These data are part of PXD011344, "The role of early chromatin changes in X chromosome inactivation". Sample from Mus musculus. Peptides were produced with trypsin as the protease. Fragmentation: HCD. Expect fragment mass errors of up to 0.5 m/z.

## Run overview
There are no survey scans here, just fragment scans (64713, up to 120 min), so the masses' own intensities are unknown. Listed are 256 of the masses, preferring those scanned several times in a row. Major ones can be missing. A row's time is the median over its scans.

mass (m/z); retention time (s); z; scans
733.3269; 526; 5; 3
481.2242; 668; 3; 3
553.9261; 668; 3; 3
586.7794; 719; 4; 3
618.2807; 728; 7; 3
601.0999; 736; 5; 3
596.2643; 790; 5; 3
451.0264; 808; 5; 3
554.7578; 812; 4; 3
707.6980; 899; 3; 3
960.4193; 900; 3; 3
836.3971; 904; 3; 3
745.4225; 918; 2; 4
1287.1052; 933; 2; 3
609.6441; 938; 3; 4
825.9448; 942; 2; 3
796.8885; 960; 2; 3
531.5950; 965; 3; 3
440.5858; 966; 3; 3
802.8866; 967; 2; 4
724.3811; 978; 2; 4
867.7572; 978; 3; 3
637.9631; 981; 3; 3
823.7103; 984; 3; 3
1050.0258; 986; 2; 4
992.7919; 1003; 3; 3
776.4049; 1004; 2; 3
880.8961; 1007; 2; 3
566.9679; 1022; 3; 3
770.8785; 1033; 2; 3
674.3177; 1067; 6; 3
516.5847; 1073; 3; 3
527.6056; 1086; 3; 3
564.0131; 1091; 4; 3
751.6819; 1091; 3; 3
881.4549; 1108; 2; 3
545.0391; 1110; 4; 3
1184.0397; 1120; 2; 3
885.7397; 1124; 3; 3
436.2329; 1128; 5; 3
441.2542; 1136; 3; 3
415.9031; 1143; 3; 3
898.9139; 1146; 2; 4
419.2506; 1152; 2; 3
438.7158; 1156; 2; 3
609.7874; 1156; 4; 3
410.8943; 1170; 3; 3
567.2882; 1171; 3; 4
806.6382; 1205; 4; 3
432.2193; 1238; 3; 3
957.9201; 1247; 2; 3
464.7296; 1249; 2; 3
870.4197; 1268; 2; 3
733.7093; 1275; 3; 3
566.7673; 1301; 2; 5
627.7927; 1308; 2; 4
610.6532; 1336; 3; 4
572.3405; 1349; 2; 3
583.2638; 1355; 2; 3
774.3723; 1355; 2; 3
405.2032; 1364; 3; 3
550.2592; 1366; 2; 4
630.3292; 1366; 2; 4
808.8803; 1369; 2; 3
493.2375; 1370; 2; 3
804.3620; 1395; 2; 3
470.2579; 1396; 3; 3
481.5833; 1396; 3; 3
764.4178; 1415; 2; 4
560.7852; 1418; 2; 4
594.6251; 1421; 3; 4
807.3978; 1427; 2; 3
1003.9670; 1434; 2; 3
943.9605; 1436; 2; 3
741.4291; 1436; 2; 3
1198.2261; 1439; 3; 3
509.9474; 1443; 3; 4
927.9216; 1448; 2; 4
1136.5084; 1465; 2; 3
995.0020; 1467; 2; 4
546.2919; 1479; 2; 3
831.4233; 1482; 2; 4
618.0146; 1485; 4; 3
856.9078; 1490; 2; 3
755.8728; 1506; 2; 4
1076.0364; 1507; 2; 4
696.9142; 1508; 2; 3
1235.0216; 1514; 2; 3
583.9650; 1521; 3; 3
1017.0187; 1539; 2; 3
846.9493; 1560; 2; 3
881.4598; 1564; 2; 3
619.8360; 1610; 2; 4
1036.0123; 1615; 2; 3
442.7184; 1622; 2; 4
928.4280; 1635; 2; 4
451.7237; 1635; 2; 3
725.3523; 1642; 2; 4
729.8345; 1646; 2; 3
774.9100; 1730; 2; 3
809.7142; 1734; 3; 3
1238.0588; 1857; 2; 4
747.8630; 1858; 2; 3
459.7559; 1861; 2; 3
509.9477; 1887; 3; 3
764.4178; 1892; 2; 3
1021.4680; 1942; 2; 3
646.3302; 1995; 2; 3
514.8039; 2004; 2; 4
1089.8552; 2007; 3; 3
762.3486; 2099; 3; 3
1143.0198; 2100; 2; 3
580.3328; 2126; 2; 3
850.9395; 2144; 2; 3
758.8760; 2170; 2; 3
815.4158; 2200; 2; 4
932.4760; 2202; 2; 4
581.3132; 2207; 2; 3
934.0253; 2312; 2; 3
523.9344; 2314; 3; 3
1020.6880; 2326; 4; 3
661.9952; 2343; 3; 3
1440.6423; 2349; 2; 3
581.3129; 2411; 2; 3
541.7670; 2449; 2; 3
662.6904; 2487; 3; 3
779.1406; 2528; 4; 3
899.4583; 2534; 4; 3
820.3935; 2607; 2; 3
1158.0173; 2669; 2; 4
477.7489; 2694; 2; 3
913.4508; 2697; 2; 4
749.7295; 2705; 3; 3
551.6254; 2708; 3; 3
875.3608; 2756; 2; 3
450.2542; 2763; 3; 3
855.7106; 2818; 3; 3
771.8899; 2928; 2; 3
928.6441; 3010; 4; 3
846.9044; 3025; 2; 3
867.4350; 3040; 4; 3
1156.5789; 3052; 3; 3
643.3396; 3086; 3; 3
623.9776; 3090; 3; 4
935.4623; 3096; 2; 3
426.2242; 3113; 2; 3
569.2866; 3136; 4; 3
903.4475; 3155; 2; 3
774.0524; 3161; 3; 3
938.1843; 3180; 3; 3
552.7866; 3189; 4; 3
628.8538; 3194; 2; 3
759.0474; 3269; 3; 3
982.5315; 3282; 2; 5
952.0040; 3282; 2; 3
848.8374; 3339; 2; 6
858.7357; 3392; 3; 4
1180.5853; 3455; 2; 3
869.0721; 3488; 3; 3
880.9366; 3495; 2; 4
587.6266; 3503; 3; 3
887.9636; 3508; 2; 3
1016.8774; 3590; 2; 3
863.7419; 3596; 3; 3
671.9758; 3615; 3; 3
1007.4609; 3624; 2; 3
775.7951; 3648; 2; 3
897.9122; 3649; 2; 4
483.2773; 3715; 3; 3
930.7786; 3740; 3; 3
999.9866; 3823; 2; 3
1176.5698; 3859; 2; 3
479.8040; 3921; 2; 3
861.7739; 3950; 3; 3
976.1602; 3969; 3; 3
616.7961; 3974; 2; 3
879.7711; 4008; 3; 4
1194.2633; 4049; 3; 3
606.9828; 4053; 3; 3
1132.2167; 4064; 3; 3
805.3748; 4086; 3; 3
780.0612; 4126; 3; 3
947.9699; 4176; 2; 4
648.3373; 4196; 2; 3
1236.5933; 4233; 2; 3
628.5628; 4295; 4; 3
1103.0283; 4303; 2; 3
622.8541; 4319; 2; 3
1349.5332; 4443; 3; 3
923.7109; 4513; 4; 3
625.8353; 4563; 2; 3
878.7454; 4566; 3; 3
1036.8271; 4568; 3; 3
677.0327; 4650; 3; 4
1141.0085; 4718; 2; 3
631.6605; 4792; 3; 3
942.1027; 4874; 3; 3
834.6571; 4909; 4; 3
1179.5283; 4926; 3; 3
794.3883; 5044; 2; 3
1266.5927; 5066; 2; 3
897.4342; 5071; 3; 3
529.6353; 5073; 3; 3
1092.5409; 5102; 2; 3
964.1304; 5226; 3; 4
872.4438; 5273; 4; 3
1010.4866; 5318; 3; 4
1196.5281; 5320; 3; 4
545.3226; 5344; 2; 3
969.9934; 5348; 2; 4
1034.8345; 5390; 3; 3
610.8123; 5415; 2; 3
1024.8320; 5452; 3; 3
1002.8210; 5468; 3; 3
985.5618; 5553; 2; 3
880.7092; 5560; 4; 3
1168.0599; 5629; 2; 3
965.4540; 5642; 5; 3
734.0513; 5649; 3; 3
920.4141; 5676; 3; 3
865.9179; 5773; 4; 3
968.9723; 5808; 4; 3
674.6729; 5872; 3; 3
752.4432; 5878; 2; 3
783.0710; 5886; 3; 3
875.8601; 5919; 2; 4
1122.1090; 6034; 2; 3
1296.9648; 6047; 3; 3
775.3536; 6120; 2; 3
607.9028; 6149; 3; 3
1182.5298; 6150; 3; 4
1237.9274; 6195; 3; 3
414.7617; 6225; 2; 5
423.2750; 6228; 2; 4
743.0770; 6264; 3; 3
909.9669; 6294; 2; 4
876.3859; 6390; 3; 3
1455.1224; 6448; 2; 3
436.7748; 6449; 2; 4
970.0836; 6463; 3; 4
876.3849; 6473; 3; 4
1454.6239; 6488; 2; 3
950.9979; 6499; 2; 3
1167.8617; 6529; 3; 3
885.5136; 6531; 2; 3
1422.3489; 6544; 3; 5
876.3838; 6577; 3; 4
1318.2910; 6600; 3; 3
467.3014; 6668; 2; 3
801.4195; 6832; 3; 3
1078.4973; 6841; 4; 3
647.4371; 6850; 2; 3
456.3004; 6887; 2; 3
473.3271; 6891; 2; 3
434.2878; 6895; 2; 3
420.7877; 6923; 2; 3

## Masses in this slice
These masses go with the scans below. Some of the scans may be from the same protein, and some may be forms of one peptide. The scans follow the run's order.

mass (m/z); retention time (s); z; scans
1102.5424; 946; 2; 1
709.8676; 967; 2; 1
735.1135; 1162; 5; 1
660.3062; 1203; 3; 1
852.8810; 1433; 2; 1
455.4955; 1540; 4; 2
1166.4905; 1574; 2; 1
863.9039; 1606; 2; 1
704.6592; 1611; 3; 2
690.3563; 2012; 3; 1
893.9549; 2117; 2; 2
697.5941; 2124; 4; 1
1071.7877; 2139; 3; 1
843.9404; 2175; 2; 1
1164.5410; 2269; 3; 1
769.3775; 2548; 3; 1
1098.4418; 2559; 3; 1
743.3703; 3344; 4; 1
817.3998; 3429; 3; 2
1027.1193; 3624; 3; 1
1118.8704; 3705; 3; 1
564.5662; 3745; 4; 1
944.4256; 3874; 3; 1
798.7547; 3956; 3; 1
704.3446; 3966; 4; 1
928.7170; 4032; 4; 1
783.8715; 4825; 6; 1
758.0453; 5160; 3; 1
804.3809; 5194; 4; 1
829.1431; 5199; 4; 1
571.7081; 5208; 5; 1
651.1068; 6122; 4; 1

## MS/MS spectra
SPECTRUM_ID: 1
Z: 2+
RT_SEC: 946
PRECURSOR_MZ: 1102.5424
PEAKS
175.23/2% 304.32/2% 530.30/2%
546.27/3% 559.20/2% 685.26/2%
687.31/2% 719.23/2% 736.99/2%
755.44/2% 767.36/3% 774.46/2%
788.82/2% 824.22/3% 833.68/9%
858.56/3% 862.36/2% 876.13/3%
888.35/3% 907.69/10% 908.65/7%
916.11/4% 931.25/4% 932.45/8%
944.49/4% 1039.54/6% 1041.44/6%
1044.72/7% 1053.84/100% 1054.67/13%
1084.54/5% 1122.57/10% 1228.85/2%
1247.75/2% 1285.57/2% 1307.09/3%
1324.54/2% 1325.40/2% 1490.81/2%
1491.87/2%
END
Hits: unknown

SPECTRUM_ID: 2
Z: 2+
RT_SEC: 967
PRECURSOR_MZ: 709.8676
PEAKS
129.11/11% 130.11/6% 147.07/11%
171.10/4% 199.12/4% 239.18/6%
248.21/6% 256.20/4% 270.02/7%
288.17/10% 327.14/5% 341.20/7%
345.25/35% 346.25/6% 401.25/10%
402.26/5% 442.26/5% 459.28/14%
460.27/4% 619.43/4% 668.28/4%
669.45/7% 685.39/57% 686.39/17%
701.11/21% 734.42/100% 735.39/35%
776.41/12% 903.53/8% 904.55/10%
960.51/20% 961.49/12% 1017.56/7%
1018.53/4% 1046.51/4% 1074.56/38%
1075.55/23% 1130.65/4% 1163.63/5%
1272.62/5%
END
Hits:
1. VRYSLDPENPTK - 99%
Protein: Large ribosomal subunit protein uL22 (Rpl17, Q9CPR4)
Annotation: 147.07 y1, 248.21 y2, 345.25 y3, 459.28 y4, 685.39 y6, 1163.63 y10, 256.20 b2, 619.43 b5, 734.42 b6, 960.51 b8, 1074.56 b9, 1272.62 b11, 129.11 y1-H2O, 327.14 y3-H2O, 442.26 y4-NH3, 668.28 y6-NH3, 239.18 b2-NH3, 401.25 b3-H2O, 1046.51 a9, 701.11 p-H2O 2+, 460.27 y4 isotope, 686.39 y6 isotope, 735.39 b6 isotope, 961.49 b8 isotope, 1075.55 b9 isotope

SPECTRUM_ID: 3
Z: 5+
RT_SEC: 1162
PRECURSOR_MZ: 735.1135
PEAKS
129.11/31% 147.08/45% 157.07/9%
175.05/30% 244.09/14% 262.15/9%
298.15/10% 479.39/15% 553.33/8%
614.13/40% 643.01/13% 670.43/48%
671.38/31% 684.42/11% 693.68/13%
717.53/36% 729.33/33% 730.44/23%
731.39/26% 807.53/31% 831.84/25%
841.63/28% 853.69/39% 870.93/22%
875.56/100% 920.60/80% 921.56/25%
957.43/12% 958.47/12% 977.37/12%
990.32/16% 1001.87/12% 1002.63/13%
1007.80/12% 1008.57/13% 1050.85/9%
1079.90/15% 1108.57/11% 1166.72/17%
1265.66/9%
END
Hits:
1. SSSSSSQSSHSYKAEEYPEEAEEREESTSGFDK - 90%
Protein: Thyroid hormone receptor-associated protein 3 (Thrap3, Q569Z6)
Annotation: 147.08 y1, 553.33 y5, 643.01 y11 2+, 807.53 y14 2+, 920.60 y16 2+, 614.13 y16 3+, 1007.80 y26 3+, 1050.85 y27 3+, 1079.90 y28 3+, 1108.57 y29 3+, 175.05 b2, 129.11 y1-H2O, 157.07 b2-H2O, 244.09 b3-H2O or y2-H2O, 262.15 y2 or b3, 1001.87 y17 2+ or y26-H2O 3+, 1166.72 y20 2+ or y31 3+

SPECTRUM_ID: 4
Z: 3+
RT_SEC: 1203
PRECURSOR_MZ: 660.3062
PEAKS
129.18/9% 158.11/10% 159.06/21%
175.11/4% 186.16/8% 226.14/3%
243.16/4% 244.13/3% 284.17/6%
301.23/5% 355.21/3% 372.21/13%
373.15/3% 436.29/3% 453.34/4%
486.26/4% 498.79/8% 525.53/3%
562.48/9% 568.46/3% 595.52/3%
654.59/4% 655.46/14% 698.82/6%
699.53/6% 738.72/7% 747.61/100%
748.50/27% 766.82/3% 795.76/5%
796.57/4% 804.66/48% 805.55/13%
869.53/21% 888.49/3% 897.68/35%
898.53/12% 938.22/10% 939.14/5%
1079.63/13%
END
Hits:
1. NAWNPSGEGTSPGETYRR - 90%
Protein: HIRA-interacting protein 3 (Hirip3, Q8BLH7)
Annotation: 175.11 y1, 595.52 y4, 562.48 y10 2+, 655.46 y12 2+, 698.82 y13 2+, 747.61 y14 2+, 804.66 y15 2+, 897.68 y16 2+, 186.16 b2, 372.21 b3, 486.26 b4, 888.49 y16-H2O 2+, 355.21 b3-NH3, 158.11 a2 or y1-NH3, 498.79 y14 3+ or b10-H2O 2+, 654.59 p-H2O 3+, 159.06 Imm-W, 373.15 b3 isotope

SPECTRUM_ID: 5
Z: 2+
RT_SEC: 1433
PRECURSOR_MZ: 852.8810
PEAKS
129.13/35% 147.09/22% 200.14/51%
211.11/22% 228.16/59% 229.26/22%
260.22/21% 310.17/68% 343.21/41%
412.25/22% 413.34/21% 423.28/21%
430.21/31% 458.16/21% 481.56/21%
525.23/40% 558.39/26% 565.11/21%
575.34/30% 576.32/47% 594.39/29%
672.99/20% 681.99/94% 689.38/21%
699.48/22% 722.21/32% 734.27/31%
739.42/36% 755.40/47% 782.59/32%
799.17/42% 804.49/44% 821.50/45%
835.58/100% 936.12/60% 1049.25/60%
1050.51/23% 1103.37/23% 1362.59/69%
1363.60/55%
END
Hits:
1. NLDPSEDEASGNESIK - 90%
Protein: Centromere protein U (Cenpu, Q8C4M7)
Annotation: 147.09 y1, 260.22 y2, 734.27 y7, 1049.25 y10, 525.23 y10 2+, 1362.59 y13, 681.99 y13 2+, 739.42 y14 2+, 228.16 b2, 343.21 b3, 129.13 y1-H2O, 458.16 y4-H2O, 672.99 y13-H2O 2+, 211.11 b2-NH3, 423.28 b4-NH3, 200.14 a2, 412.25 a4, 1363.60 y13 isotope

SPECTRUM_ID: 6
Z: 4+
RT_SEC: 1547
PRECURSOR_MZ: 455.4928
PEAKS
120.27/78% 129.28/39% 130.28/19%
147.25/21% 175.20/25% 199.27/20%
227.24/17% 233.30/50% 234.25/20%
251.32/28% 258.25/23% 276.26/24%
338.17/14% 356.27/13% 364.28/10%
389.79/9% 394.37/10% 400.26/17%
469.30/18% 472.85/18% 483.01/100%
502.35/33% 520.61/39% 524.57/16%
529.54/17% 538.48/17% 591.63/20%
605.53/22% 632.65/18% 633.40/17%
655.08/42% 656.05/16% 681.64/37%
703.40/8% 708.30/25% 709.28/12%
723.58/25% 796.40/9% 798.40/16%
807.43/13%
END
Hits:
1. FLIHVGRDHLEPEEK - 99%
Protein: HIRA-interacting protein 3 (Hirip3, Q8BLH7)
Annotation: 147.25 y1, 276.26 y2, 502.35 y4, 605.53 y10 2+, 655.08 y11 2+, 723.58 y12 2+, 483.01 y12 3+, 520.61 y13 3+, 538.48 b9 2+, 708.30 b12 2+, 129.28 y1-H2O, 258.25 y2-H2O, 356.27 b3-H2O, 529.54 b9-H2O 2+, 233.30 a2, 120.27 Imm-F

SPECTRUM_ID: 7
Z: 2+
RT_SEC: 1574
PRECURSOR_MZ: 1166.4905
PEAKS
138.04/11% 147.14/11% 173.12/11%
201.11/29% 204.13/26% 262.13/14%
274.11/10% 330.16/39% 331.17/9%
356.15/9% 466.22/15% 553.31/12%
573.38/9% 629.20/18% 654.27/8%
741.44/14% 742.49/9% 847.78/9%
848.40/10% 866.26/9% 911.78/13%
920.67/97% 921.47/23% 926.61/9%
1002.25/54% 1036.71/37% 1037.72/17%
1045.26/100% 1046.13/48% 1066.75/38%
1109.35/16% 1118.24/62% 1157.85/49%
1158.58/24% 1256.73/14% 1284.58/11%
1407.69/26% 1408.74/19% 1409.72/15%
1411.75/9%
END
Compared with scan 3, the neutral mass is about 1339.56 Da lighter. The peaks in common include that scan's y1, y5 and y16 2+.
Hits:
1. AEEYPEEAEEREESTSGFDK - 99%
Protein: Thyroid hormone receptor-associated protein 3 (Thrap3, Q569Z6)
Annotation: 147.14 y1, 262.13 y2, 466.22 y4, 553.31 y5, 654.27 y6, 741.44 y7, 1284.58 y11, 920.67 y16 2+, 1002.25 y17 2+, 1066.75 y18 2+, 201.11 b2, 330.16 b3, 848.40 b7, 173.12 a2, 1157.85 p-H2O 2+

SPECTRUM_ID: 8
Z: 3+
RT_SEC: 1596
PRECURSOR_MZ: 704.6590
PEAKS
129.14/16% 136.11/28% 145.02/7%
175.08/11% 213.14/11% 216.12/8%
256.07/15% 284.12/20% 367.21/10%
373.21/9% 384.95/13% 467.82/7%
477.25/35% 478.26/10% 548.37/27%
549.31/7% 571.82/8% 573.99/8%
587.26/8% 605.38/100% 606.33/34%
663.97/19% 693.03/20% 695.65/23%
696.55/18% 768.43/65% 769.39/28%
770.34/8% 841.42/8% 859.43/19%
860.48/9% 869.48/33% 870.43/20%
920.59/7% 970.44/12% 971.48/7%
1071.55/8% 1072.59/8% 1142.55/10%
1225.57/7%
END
Hits:
1. GSESSKPWPDATTYGAGSASR - 99%
Protein: Thyroid hormone receptor-associated protein 3 (Thrap3, Q569Z6)
Annotation: 175.08 y1, 477.25 y5, 548.37 y6, 605.38 y7, 768.43 y8, 384.95 y8 2+, 869.48 y9, 970.44 y10, 145.02 b2, 859.43 b8, 1071.55 b10, 1142.55 b11, 571.82 b11 2+, 587.26 y7-H2O, 256.07 b3-H2O, 841.42 b8-H2O, 1225.57 b12-H2O, 663.97 b13-H2O 2+, 136.11 Imm-Y, 478.26 y5 isotope, 549.31 y6 isotope, 606.33 y7 isotope, 769.39 y8 isotope, 860.48 b8 isotope, 870.43 y9 isotope, 971.48 y10 isotope

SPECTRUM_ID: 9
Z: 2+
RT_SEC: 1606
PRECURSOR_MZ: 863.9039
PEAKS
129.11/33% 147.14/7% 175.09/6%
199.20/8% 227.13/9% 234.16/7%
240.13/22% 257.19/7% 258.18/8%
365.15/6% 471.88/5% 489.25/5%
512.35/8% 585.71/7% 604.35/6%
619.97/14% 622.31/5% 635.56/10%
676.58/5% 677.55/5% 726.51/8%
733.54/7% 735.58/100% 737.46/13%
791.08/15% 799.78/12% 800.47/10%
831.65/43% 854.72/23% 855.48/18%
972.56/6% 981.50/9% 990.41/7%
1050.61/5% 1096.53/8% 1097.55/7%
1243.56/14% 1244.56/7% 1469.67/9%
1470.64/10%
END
Hits:
1. KEPEFDDEPKFMSK - 99%
Protein: Thyroid hormone receptor-associated protein 3 (Thrap3, Q569Z6)
Annotation: 147.14 y1, 234.16 y2, 365.15 y3, 512.35 y4, 737.46 y6, 981.50 y8, 1096.53 y9, 1243.56 y10, 1469.67 y12, 735.58 y12 2+, 799.78 y13 2+, 258.18 b2, 990.41 b8, 129.11 y1-H2O, 726.51 y12-H2O 2+, 240.13 b2-H2O, 972.56 b8-H2O, 791.08 b13 2+ or y13-H2O 2+, 854.72 p-H2O 2+, 1097.55 y9 isotope, 1244.56 y10 isotope, 1470.64 y12 isotope

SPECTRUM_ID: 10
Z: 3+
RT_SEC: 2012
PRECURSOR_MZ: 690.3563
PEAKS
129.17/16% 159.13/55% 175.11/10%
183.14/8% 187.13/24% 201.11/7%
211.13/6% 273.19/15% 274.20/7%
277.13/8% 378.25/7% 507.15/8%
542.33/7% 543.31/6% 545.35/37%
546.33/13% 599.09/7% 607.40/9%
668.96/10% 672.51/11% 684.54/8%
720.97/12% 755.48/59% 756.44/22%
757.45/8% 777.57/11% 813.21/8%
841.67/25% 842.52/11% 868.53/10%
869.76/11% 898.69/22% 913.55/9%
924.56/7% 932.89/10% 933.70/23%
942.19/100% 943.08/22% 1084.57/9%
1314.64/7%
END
Hits:
1. SVSNGALRQDQGTPLPAMAR - 99%
Protein: Tyrosine-protein phosphatase non-receptor type 14 (Ptpn14, Q62130)
Annotation: 175.11 y1, 545.35 y5, 273.19 y5 2+, 755.48 y7, 378.25 y7 2+, 720.97 y13 2+, 777.57 y14 2+, 813.21 y15 2+, 542.33 y15 3+, 841.67 y16 2+, 898.69 y17 2+, 942.19 y18 2+, 187.13 b2, 274.20 b3, 607.40 b12 2+, 1314.64 b13, 159.13 a2, 913.55 y9 or b9, 684.54 p-H2O 3+, 546.33 y5 isotope, 756.44 y7 isotope

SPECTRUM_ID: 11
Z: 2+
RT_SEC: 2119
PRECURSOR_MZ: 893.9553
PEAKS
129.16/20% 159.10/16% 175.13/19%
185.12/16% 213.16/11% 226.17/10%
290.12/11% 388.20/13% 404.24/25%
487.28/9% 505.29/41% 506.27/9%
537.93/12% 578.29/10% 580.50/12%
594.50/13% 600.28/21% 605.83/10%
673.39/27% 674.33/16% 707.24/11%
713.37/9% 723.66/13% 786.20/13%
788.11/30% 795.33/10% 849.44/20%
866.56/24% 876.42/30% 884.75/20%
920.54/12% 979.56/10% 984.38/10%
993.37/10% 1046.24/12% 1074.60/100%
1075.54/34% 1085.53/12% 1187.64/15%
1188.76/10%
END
Hits:
1. LVEEELPKMQADAGTR - 90%
Protein: HIRA-interacting protein 3 (Hirip3, Q8BLH7)
Annotation: 175.13 y1, 404.24 y4, 849.44 y8, 1074.60 y10, 537.93 y10 2+, 1187.64 y11, 594.50 y11 2+, 723.66 y13 2+, 788.11 y14 2+, 213.16 b2, 600.28 b5, 713.37 b6, 920.54 b8-H2O, 185.12 a2, 1075.54 y10 isotope, 1188.76 y11 isotope

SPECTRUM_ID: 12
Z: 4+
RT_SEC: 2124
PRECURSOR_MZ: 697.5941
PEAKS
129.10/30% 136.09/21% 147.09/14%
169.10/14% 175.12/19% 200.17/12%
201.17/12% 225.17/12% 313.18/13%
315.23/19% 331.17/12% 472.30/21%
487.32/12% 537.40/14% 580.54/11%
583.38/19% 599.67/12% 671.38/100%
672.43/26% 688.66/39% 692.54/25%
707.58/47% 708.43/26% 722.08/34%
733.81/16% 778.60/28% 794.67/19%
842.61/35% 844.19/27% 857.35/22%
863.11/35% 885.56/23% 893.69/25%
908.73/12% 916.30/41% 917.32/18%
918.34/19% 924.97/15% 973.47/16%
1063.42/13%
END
Hits:
1. KWSAEEPKEEVELQMSSQPSTAPAK - 90%
Protein: Developmental pluripotency-associated protein 4 (Dppa4, Q8CCG4)
Annotation: 147.09 y1, 487.32 y5, 671.38 y7, 973.47 y10, 916.30 y17 2+, 722.08 b12 2+, 842.61 b14 2+, 129.10 y1-H2O, 200.17 y2-H2O, 315.23 y3 or b2, 778.60 b13 2+ or y15-H2O 2+, 672.43 y7 isotope

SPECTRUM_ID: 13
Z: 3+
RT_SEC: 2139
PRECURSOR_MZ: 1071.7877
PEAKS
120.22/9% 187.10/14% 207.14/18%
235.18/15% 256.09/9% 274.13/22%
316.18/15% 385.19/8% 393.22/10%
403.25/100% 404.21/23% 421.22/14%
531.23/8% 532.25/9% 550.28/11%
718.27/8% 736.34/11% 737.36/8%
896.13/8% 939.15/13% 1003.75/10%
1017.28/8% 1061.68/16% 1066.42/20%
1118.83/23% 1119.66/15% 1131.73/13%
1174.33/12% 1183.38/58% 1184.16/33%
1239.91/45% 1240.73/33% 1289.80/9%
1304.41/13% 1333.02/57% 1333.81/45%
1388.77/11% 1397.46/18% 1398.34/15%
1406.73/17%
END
Hits:
1. FSGEEGEIEDDESGTENREEKDSLQPSAE - 90%
Protein: Thyroid hormone receptor-associated protein 3 (Thrap3, Q569Z6)
Annotation: 403.25 y4, 531.23 y5, 1388.77 y12, 939.15 y17 2+, 1003.75 y18 2+, 1118.83 y20 2+, 1183.38 y21 2+, 1239.91 y22 2+, 1304.41 y23 2+, 1333.02 y24 2+, 235.18 b2, 421.22 b4, 550.28 b5, 736.34 b7, 385.19 y4-H2O, 1174.33 y21-H2O 2+, 274.13 b3-H2O, 532.25 b5-H2O, 718.27 b7-H2O, 207.14 a2, 393.22 a4, 1397.46 y25 2+ or b25-H2O 2+, 120.22 Imm-F, 404.21 y4 isotope

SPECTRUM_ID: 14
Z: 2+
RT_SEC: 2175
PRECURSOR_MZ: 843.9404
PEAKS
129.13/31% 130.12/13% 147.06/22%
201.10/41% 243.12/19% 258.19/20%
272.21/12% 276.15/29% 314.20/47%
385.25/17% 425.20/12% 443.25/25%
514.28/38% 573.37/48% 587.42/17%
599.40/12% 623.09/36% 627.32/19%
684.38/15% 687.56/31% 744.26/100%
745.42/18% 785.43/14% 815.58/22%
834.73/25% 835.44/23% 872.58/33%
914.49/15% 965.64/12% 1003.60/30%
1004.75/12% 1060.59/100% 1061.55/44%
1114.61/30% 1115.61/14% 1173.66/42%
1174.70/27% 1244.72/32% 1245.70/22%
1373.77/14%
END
Hits:
1. AELEALGMKGNPSLEK - 99%
Protein: HIRA-interacting protein 3 (Hirip3, Q8BLH7)
Annotation: 147.06 y1, 276.15 y2, 573.37 y5, 872.58 y8, 1003.60 y9, 1060.59 y10, 1173.66 y11, 587.42 y11 2+, 1244.72 y12, 623.09 y12 2+, 1373.77 y13, 201.10 b2, 314.20 b3, 443.25 b4, 514.28 b5, 627.32 b6, 684.38 b7, 815.58 b8, 1114.61 b11, 129.13 y1-H2O, 258.19 y2-H2O, 425.20 b4-H2O, 599.40 a6, 687.56 y13 2+ or y6, 744.26 y14 2+ or y7, 834.73 p-H2O 2+, 1004.75 y9 isotope, 1061.55 y10 isotope, 1115.61 b11 isotope, 1174.70 y11 isotope, 1245.70 y12 isotope

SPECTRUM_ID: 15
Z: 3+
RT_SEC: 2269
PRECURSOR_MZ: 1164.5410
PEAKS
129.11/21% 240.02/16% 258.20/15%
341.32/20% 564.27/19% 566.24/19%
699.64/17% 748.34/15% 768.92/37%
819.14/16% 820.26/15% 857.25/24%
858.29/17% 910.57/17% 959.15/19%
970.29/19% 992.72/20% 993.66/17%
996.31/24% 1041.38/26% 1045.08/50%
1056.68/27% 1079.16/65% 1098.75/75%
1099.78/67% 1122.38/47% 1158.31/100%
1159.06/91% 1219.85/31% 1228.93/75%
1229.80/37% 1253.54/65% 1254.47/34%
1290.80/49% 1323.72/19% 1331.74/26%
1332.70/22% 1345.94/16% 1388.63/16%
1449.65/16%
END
Hits:
1. EQTFSGGTSQDIKGSESSKPWPDATTYGAGSASR as its M+1 isotope - 60%
2. something else - 40%
Protein: Thyroid hormone receptor-associated protein 3 (Thrap3, Q569Z6), if the peptide is right
Annotation: 970.29 y10, 1041.38 y11, 1253.54 y13, 768.92 y15 2+, 1056.68 y21 2+, 1449.65 y29 2+, 1045.08 y31 3+, 258.20 b2, 240.02 b2-H2O, 1158.31 p-H2O 3+, 1254.47 y13 isotope

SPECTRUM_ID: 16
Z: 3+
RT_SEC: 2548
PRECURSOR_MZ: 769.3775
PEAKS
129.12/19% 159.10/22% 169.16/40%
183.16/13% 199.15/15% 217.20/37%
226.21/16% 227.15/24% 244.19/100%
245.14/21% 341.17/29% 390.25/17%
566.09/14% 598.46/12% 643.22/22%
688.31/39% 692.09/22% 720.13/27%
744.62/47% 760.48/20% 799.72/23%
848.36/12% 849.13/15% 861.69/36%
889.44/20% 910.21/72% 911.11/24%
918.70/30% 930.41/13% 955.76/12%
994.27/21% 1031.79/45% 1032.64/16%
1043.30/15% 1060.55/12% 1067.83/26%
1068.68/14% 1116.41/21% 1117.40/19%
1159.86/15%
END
Hits:
1. LMPENPTYGETAIEVSSKDPK - 90%
Protein: E3 ubiquitin-protein ligase listerin (Ltn1, Q6A009)
Annotation: 244.19 y2, 760.48 y7, 889.44 y8, 861.69 y16 2+, 918.70 y17 2+, 1031.79 y19 2+, 688.31 y19 3+, 129.12 y1-H2O, 226.21 y2-H2O, 341.17 y3-H2O, 217.20 a2, 227.15 b2-H2O or y2-NH3

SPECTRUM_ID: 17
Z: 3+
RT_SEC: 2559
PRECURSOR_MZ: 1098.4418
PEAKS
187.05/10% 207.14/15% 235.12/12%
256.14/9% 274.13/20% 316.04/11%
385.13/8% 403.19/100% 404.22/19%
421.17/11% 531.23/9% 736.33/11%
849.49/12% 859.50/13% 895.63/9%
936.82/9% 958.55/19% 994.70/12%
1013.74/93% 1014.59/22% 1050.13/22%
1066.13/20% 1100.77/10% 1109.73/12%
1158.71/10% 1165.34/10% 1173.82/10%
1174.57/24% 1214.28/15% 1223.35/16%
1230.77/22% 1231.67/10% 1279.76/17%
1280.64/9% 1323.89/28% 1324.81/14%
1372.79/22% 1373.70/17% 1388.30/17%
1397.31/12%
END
Hits:
1. FSGEEGEIEDDES(+79.97)GTENREEKDSLQPSAE - 45%
2. FSGEEGEIEDDESGTENREEKDS(+79.97)LQPSAE - 35%
3. FSGEEGEIEDDESGT(+79.97)ENREEKDSLQPSAE - 5%
4. something else - 15%
Protein: Thyroid hormone receptor-associated protein 3 (Thrap3, Q569Z6)
Annotation under the best match: 403.19 y4, 531.23 y5, 895.63 y16 2+, 1100.77 y19 2+, 1158.71 y20 2+, 1223.35 y21 2+, 1279.76 y22 2+, 1372.79 y24 2+, 235.12 b2, 421.17 b4, 736.33 b7, 849.49 b8, 385.13 y4-H2O, 994.70 y18-H3PO4 2+, 1109.73 y20-H3PO4 2+, 1230.77 y22-H3PO4 2+, 1323.89 y24-H3PO4 2+, 1388.30 y25-H3PO4 2+, 274.13 b3-H2O, 1397.31 b25-H3PO4 2+, 207.14 a2, 958.55 y25 3+ or b25-H2O 3+, 1066.13 p-H3PO4 3+, 404.22 y4 isotope

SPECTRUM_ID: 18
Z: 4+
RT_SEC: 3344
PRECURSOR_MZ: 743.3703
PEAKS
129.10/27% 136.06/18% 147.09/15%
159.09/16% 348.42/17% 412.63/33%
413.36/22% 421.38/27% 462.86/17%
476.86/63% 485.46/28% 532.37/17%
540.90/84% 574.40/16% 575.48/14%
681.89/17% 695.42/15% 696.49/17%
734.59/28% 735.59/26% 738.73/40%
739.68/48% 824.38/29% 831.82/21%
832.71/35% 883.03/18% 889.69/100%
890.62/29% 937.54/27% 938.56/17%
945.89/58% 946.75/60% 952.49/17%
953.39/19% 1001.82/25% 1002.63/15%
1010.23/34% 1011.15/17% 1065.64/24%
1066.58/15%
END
Hits:
1. REHASNEQQLDAVNEAIKAYEGQIEK - 90%
Protein: Structural maintenance of chromosomes protein 2 (Smc2, Q8CG48)
Annotation: 147.09 y1, 574.40 y5, 937.54 y8, 1065.64 y9, 831.82 y15 2+, 889.69 y16 2+, 945.89 y17 2+, 1010.23 y18 2+, 695.42 b6, 348.42 b6 2+, 824.38 b7, 412.63 b7 2+, 952.49 b8, 476.86 b8 2+, 540.90 b9 2+, 953.39 b17 2+, 129.10 a1 or y1-H2O, 136.06 Imm-Y, 938.56 y8 isotope, 1066.58 y9 isotope

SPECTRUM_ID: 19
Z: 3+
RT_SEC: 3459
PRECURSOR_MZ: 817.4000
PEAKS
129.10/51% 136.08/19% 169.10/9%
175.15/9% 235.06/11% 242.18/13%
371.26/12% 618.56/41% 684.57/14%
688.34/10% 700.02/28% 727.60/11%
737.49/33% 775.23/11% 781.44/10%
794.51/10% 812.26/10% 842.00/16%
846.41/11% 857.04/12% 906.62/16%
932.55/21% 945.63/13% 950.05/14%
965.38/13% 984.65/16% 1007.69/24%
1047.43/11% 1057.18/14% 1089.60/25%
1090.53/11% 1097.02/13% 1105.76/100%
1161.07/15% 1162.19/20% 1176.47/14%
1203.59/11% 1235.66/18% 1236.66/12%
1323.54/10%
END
Hits: no reliable match

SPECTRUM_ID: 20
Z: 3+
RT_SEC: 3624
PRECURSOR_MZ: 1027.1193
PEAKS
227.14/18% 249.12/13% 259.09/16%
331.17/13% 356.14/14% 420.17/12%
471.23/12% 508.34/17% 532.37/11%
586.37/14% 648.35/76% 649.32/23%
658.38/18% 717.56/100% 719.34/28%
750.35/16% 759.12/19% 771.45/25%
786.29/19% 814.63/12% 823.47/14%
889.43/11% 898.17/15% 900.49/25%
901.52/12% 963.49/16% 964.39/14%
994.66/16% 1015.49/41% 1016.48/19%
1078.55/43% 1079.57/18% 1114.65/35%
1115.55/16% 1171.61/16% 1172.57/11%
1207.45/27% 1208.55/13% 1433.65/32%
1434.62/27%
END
Hits:
1. QREMLLEDVGSEEEPEEDDEAPFQEK as its M+1 isotope - 99%
Protein: Nuclear ubiquitous casein and cyclin-dependent kinase substrate 1 (Nucks1, Q80XU3)
Annotation: 648.35 y5, 719.34 y6, 963.49 y8, 1078.55 y9, 1207.45 y10, 1433.65 y12, 717.56 y12 2+, 658.38 b5, 771.45 b6, 900.49 b7, 1015.49 b8, 508.34 b8 2+, 1114.65 b9, 1171.61 b10, 586.37 b10 2+, 759.12 b13 2+, 823.47 b14 2+, 259.09 y2-NH3, 814.63 b14-H2O 2+, 649.32 y5 isotope, 901.52 b7 isotope, 1016.48 b8 isotope, 1079.57 y9 isotope, 1115.55 b9 isotope, 1172.57 b10 isotope, 1208.55 y10 isotope, 1434.62 y12 isotope

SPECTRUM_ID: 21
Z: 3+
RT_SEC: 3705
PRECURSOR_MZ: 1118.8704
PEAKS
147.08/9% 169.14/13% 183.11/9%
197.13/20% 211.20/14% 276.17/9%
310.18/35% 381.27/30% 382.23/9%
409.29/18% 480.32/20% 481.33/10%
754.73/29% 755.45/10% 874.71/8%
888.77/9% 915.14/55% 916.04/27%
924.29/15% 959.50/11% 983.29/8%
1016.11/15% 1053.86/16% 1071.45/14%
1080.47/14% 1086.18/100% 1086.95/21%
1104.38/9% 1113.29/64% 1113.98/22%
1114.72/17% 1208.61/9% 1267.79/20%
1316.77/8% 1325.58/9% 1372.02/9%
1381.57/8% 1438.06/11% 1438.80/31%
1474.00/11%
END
Hits:
1. VPLVAPEDLRDDVIEN(+0.98)APTTHTEEYSGEEK - 30%
2. something else - 70%
Protein: a variant or close relative of Protein arginine N-methyltransferase 5 (Prmt5, Q8CIG8), if the peptide is right
Annotation: 147.08 y1, 276.17 y2, 1071.45 y9, 1208.61 y10, 1267.79 y22 2+, 1325.58 y23 2+, 1474.00 y26 2+, 1016.11 y27 3+, 1053.86 y28 3+, 1086.18 y29 3+, 197.13 b2, 310.18 b3, 409.29 b4, 480.32 b5, 888.77 b16 2+, 924.29 b17 2+, 169.14 a2, 381.27 a4, 1438.06 y25 2+ or b26-H2O 2+, 1113.29 p-H2O 3+

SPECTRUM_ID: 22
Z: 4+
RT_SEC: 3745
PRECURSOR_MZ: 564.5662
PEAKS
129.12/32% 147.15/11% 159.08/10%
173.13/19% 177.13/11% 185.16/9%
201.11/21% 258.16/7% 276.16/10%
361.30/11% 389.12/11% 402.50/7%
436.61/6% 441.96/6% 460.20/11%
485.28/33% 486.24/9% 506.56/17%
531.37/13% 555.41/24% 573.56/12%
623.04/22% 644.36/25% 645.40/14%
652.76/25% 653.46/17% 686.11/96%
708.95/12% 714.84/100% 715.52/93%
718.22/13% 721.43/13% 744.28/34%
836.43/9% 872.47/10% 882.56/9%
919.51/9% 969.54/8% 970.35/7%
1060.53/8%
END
Relative to scan 14, the neutral mass is about 568.37 Da heavier. Recurring here: scan 14's y1, y2, y5, y8, y10 and y12 2+. Shifted by that mass: that scan's b3 to 882.56 (b8 here).
Hits:
1. LSVLRAELEALGMKGNPSLEK - 99%
Protein: HIRA-interacting protein 3 (Hirip3, Q8BLH7)
Annotation: 147.15 y1, 276.16 y2, 389.12 y3, 573.56 y5, 744.28 y7, 872.47 y8, 436.61 y8 2+, 1060.53 y10, 623.04 y12 2+, 652.76 y18 3+, 686.11 y19 3+, 714.84 y20 3+, 201.11 b2, 882.56 b8, 441.96 b8 2+, 506.56 b9 2+, 129.12 y1-H2O, 258.16 y2-H2O, 969.54 y18-H2O 2+, 173.13 a2

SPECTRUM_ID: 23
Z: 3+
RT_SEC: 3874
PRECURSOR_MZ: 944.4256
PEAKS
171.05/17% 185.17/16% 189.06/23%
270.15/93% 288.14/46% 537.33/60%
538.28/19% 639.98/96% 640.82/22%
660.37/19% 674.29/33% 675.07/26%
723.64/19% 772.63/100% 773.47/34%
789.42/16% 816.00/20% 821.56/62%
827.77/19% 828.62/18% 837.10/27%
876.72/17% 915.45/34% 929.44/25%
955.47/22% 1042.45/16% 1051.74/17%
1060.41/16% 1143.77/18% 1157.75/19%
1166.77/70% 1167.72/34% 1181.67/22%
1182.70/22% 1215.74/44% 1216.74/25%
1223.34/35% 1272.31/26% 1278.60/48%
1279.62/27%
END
Hits: unassigned

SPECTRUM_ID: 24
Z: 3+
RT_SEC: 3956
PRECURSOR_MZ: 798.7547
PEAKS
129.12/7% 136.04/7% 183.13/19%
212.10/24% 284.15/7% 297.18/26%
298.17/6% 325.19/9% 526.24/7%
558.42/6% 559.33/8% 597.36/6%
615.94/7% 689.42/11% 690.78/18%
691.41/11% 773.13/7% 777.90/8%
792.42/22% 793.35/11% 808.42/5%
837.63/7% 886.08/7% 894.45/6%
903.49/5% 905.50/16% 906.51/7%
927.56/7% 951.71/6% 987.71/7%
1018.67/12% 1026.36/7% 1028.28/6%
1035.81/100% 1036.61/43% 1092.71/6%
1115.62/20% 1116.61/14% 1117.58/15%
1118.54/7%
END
Hits:
1. GGPIPADLEAASSLPSSKEVAELR - 90%
Protein: Mitotic spindle assembly checkpoint protein MAD1 (Mad1l1, Q9WTX8)
Annotation: 1018.67 y9, 1115.62 y10, 558.42 y10 2+, 773.13 y15 2+, 837.63 y16 2+, 951.71 y18 2+, 1035.81 y20 2+, 690.78 y20 3+, 212.10 b3, 325.19 b4, 903.49 b10-H2O, 297.18 a4, 1116.61 y10 isotope

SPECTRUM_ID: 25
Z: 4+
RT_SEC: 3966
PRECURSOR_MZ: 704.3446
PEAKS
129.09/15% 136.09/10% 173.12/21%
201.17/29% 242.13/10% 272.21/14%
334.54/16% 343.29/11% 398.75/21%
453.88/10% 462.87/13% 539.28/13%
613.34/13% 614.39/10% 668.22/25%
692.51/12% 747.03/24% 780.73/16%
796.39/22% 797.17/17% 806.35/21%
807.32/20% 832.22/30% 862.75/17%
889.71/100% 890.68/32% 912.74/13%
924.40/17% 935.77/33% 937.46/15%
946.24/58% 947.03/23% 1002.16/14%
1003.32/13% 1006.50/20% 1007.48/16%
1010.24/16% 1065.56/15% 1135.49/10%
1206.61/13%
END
Compared with scan 18, the neutral mass is about 156.10 Da lighter. Recurring here: that scan's y8, y9, y15 2+, y16 2+, y17 2+ and y18 2+. Shifted by that mass, divided by the ion's charge: that scan's b6 to 539.28 (b5 here), b7 to 668.22 (b6 here), b8 2+ to 398.75 (b7 2+ here), b9 2+ to 462.87 (b8 2+ here).
Hits:
1. EHASNEQQLDAVNEAIKAYEGQIEK - 90%
Protein: Structural maintenance of chromosomes protein 2 (Smc2, Q8CG48)
Annotation: 937.46 y8, 1065.56 y9, 747.03 y13 2+, 832.22 y15 2+, 889.71 y16 2+, 946.24 y17 2+, 1010.24 y18 2+, 539.28 b5, 668.22 b6, 398.75 b7 2+, 924.40 b8, 462.87 b8 2+, 129.09 y1-H2O, 1135.49 b10-NH3, 796.39 b7 or y14 2+, 136.09 Imm-Y

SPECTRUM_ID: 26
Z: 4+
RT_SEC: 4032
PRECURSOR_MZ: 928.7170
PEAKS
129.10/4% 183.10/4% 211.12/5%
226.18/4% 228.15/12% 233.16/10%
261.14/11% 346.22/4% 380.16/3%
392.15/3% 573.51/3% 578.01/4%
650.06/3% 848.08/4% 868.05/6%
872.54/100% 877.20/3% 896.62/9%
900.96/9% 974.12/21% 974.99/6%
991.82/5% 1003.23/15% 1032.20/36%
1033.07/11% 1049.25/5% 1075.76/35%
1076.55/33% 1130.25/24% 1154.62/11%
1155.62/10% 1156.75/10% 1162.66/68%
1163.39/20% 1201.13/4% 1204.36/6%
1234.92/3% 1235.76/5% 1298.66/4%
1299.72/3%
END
Hits:
1. INPYMSSPCHIEMILTEKEQIVPKPEEEVAQK as its M+1 isotope - 55%
2. something else - 45%
Protein: Large ribosomal subunit protein uL22 (Rpl17, Q9CPR4), if the peptide is right
Annotation: 346.22 y3, 1154.62 y10, 578.01 y10 2+, 991.82 y17 2+, 1234.92 y21 2+, 228.15 b2, 129.10 y1-H2O, 1235.76 y11-H2O, 900.96 y23-H2O 3+, 211.12 b2-NH3, 872.54 b8-H2O, 1155.62 y10 isotope

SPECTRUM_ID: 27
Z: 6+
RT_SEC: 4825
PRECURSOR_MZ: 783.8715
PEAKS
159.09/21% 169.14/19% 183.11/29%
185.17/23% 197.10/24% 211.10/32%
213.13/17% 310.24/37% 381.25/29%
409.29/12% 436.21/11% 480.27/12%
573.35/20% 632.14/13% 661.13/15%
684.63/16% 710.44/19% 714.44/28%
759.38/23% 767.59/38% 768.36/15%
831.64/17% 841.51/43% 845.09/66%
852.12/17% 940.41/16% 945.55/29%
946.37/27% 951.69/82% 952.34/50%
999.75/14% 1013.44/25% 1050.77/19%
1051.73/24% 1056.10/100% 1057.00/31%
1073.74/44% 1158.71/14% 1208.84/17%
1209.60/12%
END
Hits:
1. VPLVAPEDLRDDVIENAPTTHTEEYSGEEKTWMWWHNFR - 90%
Protein: a variant or close relative of Protein arginine N-methyltransferase 5 (Prmt5, Q8CIG8)
Annotation: 436.21 y3, 573.35 y4, 759.38 y5, 945.55 y6, 852.12 y19 3+, 951.69 y22 3+, 1013.44 y24 3+, 1056.10 y25 3+, 197.10 b2, 310.24 b3, 409.29 b4, 480.27 b5, 661.13 b12 2+, 710.44 b13 2+, 831.64 b15 2+, 1073.74 b20 2+, 169.14 a2, 159.09 Imm-W

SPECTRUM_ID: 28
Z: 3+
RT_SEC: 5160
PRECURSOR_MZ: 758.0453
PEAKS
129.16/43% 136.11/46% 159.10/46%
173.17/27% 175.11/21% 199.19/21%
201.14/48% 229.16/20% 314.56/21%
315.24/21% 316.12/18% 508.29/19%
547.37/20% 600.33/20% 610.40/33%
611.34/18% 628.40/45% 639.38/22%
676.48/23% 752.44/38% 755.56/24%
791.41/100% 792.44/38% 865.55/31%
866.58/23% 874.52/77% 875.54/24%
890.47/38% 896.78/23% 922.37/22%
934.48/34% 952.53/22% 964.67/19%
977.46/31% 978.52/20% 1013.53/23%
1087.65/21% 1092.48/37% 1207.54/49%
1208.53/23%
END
Hits:
1. SFKEFLLSLDDSVDETEAVK - 99%
Protein: Serrate RNA effector molecule homolog (Srrt, Q99MR6)
Annotation: 159.10 y3 2+, 547.37 y5, 676.48 y6, 791.41 y7, 890.47 y8, 977.46 y9, 1092.48 y10, 1207.54 y11, 639.38 b5, 752.44 b6, 865.55 b7, 952.53 b8, 129.16 y1-H2O, 229.16 y2-NH3, 934.48 b8-H2O, 792.44 y7 isotope, 1208.53 y11 isotope

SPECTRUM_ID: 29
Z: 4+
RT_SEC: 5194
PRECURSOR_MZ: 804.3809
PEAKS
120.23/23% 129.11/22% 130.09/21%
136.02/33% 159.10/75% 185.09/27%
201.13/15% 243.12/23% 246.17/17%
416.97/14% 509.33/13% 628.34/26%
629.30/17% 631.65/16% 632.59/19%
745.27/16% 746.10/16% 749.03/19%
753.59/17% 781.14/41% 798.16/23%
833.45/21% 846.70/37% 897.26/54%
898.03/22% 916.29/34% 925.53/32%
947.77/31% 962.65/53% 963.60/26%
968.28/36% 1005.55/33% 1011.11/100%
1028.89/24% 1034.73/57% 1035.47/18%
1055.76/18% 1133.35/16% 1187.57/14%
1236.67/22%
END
Hits:
1. LAEQYREQSWMTMANLEKELQEMEAR - 99%
Protein: DnaJ homolog subfamily C member 21 (Dnajc21, E9Q8D0)
Annotation: 246.17 y2, 1005.55 y8, 1133.35 y9, 781.14 y13 2+, 846.70 y14 2+, 897.26 y15 2+, 962.65 y16 2+, 1055.76 y17 2+, 925.53 y22 3+, 1011.11 y24 3+, 1034.73 y25 3+, 185.09 b2, 947.77 b23 3+, 745.27 y6-H2O or y12 2+, 968.28 y23 3+ or b16-H2O 2+, 136.02 Imm-Y, 159.10 Imm-W

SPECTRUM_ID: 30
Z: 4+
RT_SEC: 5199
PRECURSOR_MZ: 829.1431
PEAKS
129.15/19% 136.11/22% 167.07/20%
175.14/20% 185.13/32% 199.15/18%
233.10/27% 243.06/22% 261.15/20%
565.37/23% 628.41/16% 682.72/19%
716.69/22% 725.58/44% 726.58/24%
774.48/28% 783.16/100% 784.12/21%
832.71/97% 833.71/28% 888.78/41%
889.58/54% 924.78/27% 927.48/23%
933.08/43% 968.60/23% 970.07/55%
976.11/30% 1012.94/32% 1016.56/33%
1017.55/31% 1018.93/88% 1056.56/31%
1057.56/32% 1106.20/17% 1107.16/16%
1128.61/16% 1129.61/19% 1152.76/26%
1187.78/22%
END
Hits:
1. EMEQNNGHYFDTAIVNSDLDKAYQELLR - 90%
Protein: Protein PALS1 (Pals1, Q9JLB2)
Annotation: 175.14 y1, 783.16 y13 2+, 832.71 y14 2+, 924.78 y16 2+, 1106.20 y19 2+, 1187.78 y20 2+, 1018.93 y26 3+, 261.15 b2, 976.11 b17 2+, 243.06 b2-H2O, 233.10 a2, 136.11 Imm-Y

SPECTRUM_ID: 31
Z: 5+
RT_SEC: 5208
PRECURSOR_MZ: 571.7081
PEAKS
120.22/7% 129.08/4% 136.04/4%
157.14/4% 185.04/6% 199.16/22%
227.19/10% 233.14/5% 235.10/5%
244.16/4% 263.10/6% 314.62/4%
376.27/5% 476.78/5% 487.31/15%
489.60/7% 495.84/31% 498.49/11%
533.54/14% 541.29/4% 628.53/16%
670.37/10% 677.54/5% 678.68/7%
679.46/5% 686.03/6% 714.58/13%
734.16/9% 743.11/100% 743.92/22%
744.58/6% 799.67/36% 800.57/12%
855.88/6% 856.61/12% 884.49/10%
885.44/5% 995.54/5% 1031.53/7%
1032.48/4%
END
Hits:
1. LALENEVDFILLGGDLFHENKPSRK - 99%
Protein: Double-strand break repair protein MRE11 (Mre11, Q61216)
Annotation: 487.31 y4, 244.16 y4 2+, 995.54 y8, 498.49 y8 2+, 628.53 y10 2+, 495.84 y13 3+, 799.67 y14 2+, 533.54 y14 3+, 855.88 y15 2+, 185.04 b2, 541.29 b5, 670.37 b6, 884.49 b8, 1031.53 b9, 129.08 y1-H2O, 157.14 a2, 714.58 y12 2+ or b13 2+, 734.16 b14-H2O 2+ or y13-H2O 2+, 743.11 b14 2+ or y13 2+, 120.22 Imm-F, 885.44 b8 isotope, 1032.48 b9 isotope

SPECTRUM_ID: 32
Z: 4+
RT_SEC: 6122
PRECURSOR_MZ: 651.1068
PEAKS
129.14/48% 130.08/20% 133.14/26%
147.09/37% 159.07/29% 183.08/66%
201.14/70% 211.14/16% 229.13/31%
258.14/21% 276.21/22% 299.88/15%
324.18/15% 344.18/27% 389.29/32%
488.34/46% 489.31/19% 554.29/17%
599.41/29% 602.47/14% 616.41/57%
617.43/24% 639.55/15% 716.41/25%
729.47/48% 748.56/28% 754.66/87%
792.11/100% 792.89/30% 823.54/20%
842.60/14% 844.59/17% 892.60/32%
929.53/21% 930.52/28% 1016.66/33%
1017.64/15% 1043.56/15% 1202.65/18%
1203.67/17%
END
Hits:
1. EVLDDLTKEDLKWSSLLQVIEK - 99%
Protein: E3 ubiquitin-protein ligase listerin (Ltn1, Q6A009)
Annotation: 147.09 y1, 276.21 y2, 389.29 y3, 488.34 y4, 616.41 y5, 729.47 y6, 842.60 y7, 929.53 y8, 1016.66 y9, 1202.65 y10, 844.59 y14 2+, 792.11 y20 3+, 229.13 b2, 1043.56 b9, 129.14 y1-H2O, 258.14 y2-H2O, 599.41 y5-NH3, 211.14 b2-H2O, 324.18 b3-H2O, 554.29 b5-H2O, 201.14 a2, 159.07 Imm-W, 489.31 y4 isotope, 617.43 y5 isotope, 1017.64 y9 isotope, 1203.67 y10 isotope

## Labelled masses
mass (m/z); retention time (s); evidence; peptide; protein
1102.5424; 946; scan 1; unknown; -
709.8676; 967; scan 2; VRYSLDPENPTK; Rpl17
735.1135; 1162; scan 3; SSSSSSQSSHSYKAEEYPEEAEEREESTSGFDK; Thrap3
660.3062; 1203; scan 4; NAWNPSGEGTSPGETYRR; Hirip3
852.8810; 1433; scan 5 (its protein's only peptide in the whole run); NLDPSEDEASGNESIK; Cenpu (rests on one peptide)
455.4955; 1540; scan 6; FLIHVGRDHLEPEEK; Hirip3
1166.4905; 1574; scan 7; AEEYPEEAEEREESTSGFDK; Thrap3
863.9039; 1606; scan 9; KEPEFDDEPKFMSK; Thrap3
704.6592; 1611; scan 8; GSESSKPWPDATTYGAGSASR; Thrap3
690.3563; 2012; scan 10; SVSNGALRQDQGTPLPAMAR; Ptpn14
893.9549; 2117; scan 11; LVEEELPKMQADAGTR; Hirip3
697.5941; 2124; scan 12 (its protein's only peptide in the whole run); KWSAEEPKEEVELQMSSQPSTAPAK; Dppa4 (rests on one peptide)
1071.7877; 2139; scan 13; FSGEEGEIEDDESGTENREEKDSLQPSAE; Thrap3
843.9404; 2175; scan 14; AELEALGMKGNPSLEK; Hirip3
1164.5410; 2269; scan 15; EQTFSGGTSQDIKGSESSKPWPDATTYGAGSASR as its M+1 isotope (uncertain); Thrap3, if the peptide is right
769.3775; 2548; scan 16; LMPENPTYGETAIEVSSKDPK; Ltn1
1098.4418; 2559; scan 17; FSGEEGEIEDDES(+79.97)GTENREEKDSLQPSAE (site uncertain); Thrap3
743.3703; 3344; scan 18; REHASNEQQLDAVNEAIKAYEGQIEK; Smc2
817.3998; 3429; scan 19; unknown; -
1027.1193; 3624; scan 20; QREMLLEDVGSEEEPEEDDEAPFQEK as its M+1 isotope; Nucks1
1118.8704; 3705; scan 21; VPLVAPEDLRDDVIEN(+0.98)APTTHTEEYSGEEK (only a guess); a variant or close relative of Prmt5, if the peptide is right
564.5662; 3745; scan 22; LSVLRAELEALGMKGNPSLEK; Hirip3
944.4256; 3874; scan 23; unknown; -
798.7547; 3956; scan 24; GGPIPADLEAASSLPSSKEVAELR; Mad1l1
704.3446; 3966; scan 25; EHASNEQQLDAVNEAIKAYEGQIEK; Smc2
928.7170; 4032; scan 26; INPYMSSPCHIEMILTEKEQIVPKPEEEVAQK as its M+1 isotope (uncertain); Rpl17, if the peptide is right
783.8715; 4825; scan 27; VPLVAPEDLRDDVIENAPTTHTEEYSGEEKTWMWWHNFR; a variant or close relative of Prmt5
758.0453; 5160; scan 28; SFKEFLLSLDDSVDETEAVK; Srrt
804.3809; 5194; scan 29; LAEQYREQSWMTMANLEKELQEMEAR; Dnajc21
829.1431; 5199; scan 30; EMEQNNGHYFDTAIVNSDLDKAYQELLR; Pals1
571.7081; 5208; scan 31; LALENEVDFILLGGDLFHENKPSRK; Mre11
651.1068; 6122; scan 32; EVLDDLTKEDLKWSSLLQVIEK; Ltn1

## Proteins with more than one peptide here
- Scans 3, 7, 8, 9, 13 and 17: 5 peptides of Thyroid hormone receptor-associated protein 3 (Thrap3, Q569Z6). These scans cover residues 216-236, 439-452, 776-808 and 923-951 of its 951 residues. Scan 15 may belong here too.
- Scans 4, 6, 11, 14 and 22: 5 peptides of HIRA-interacting protein 3 (Hirip3, Q8BLH7). These scans cover residues 33-47, 53-68, 501-521 and 554-571 of its 601 residues.
- Scans 16 and 32: 2 peptides of E3 ubiquitin-protein ligase listerin (Ltn1, Q6A009). These scans cover residues 700-721 and 1520-1540 of its 1767 residues.
- Scans 18 and 25: 2 peptides of Structural maintenance of chromosomes protein 2 (Smc2, Q8CG48). These scans cover residues 831-856 of its 1191 residues.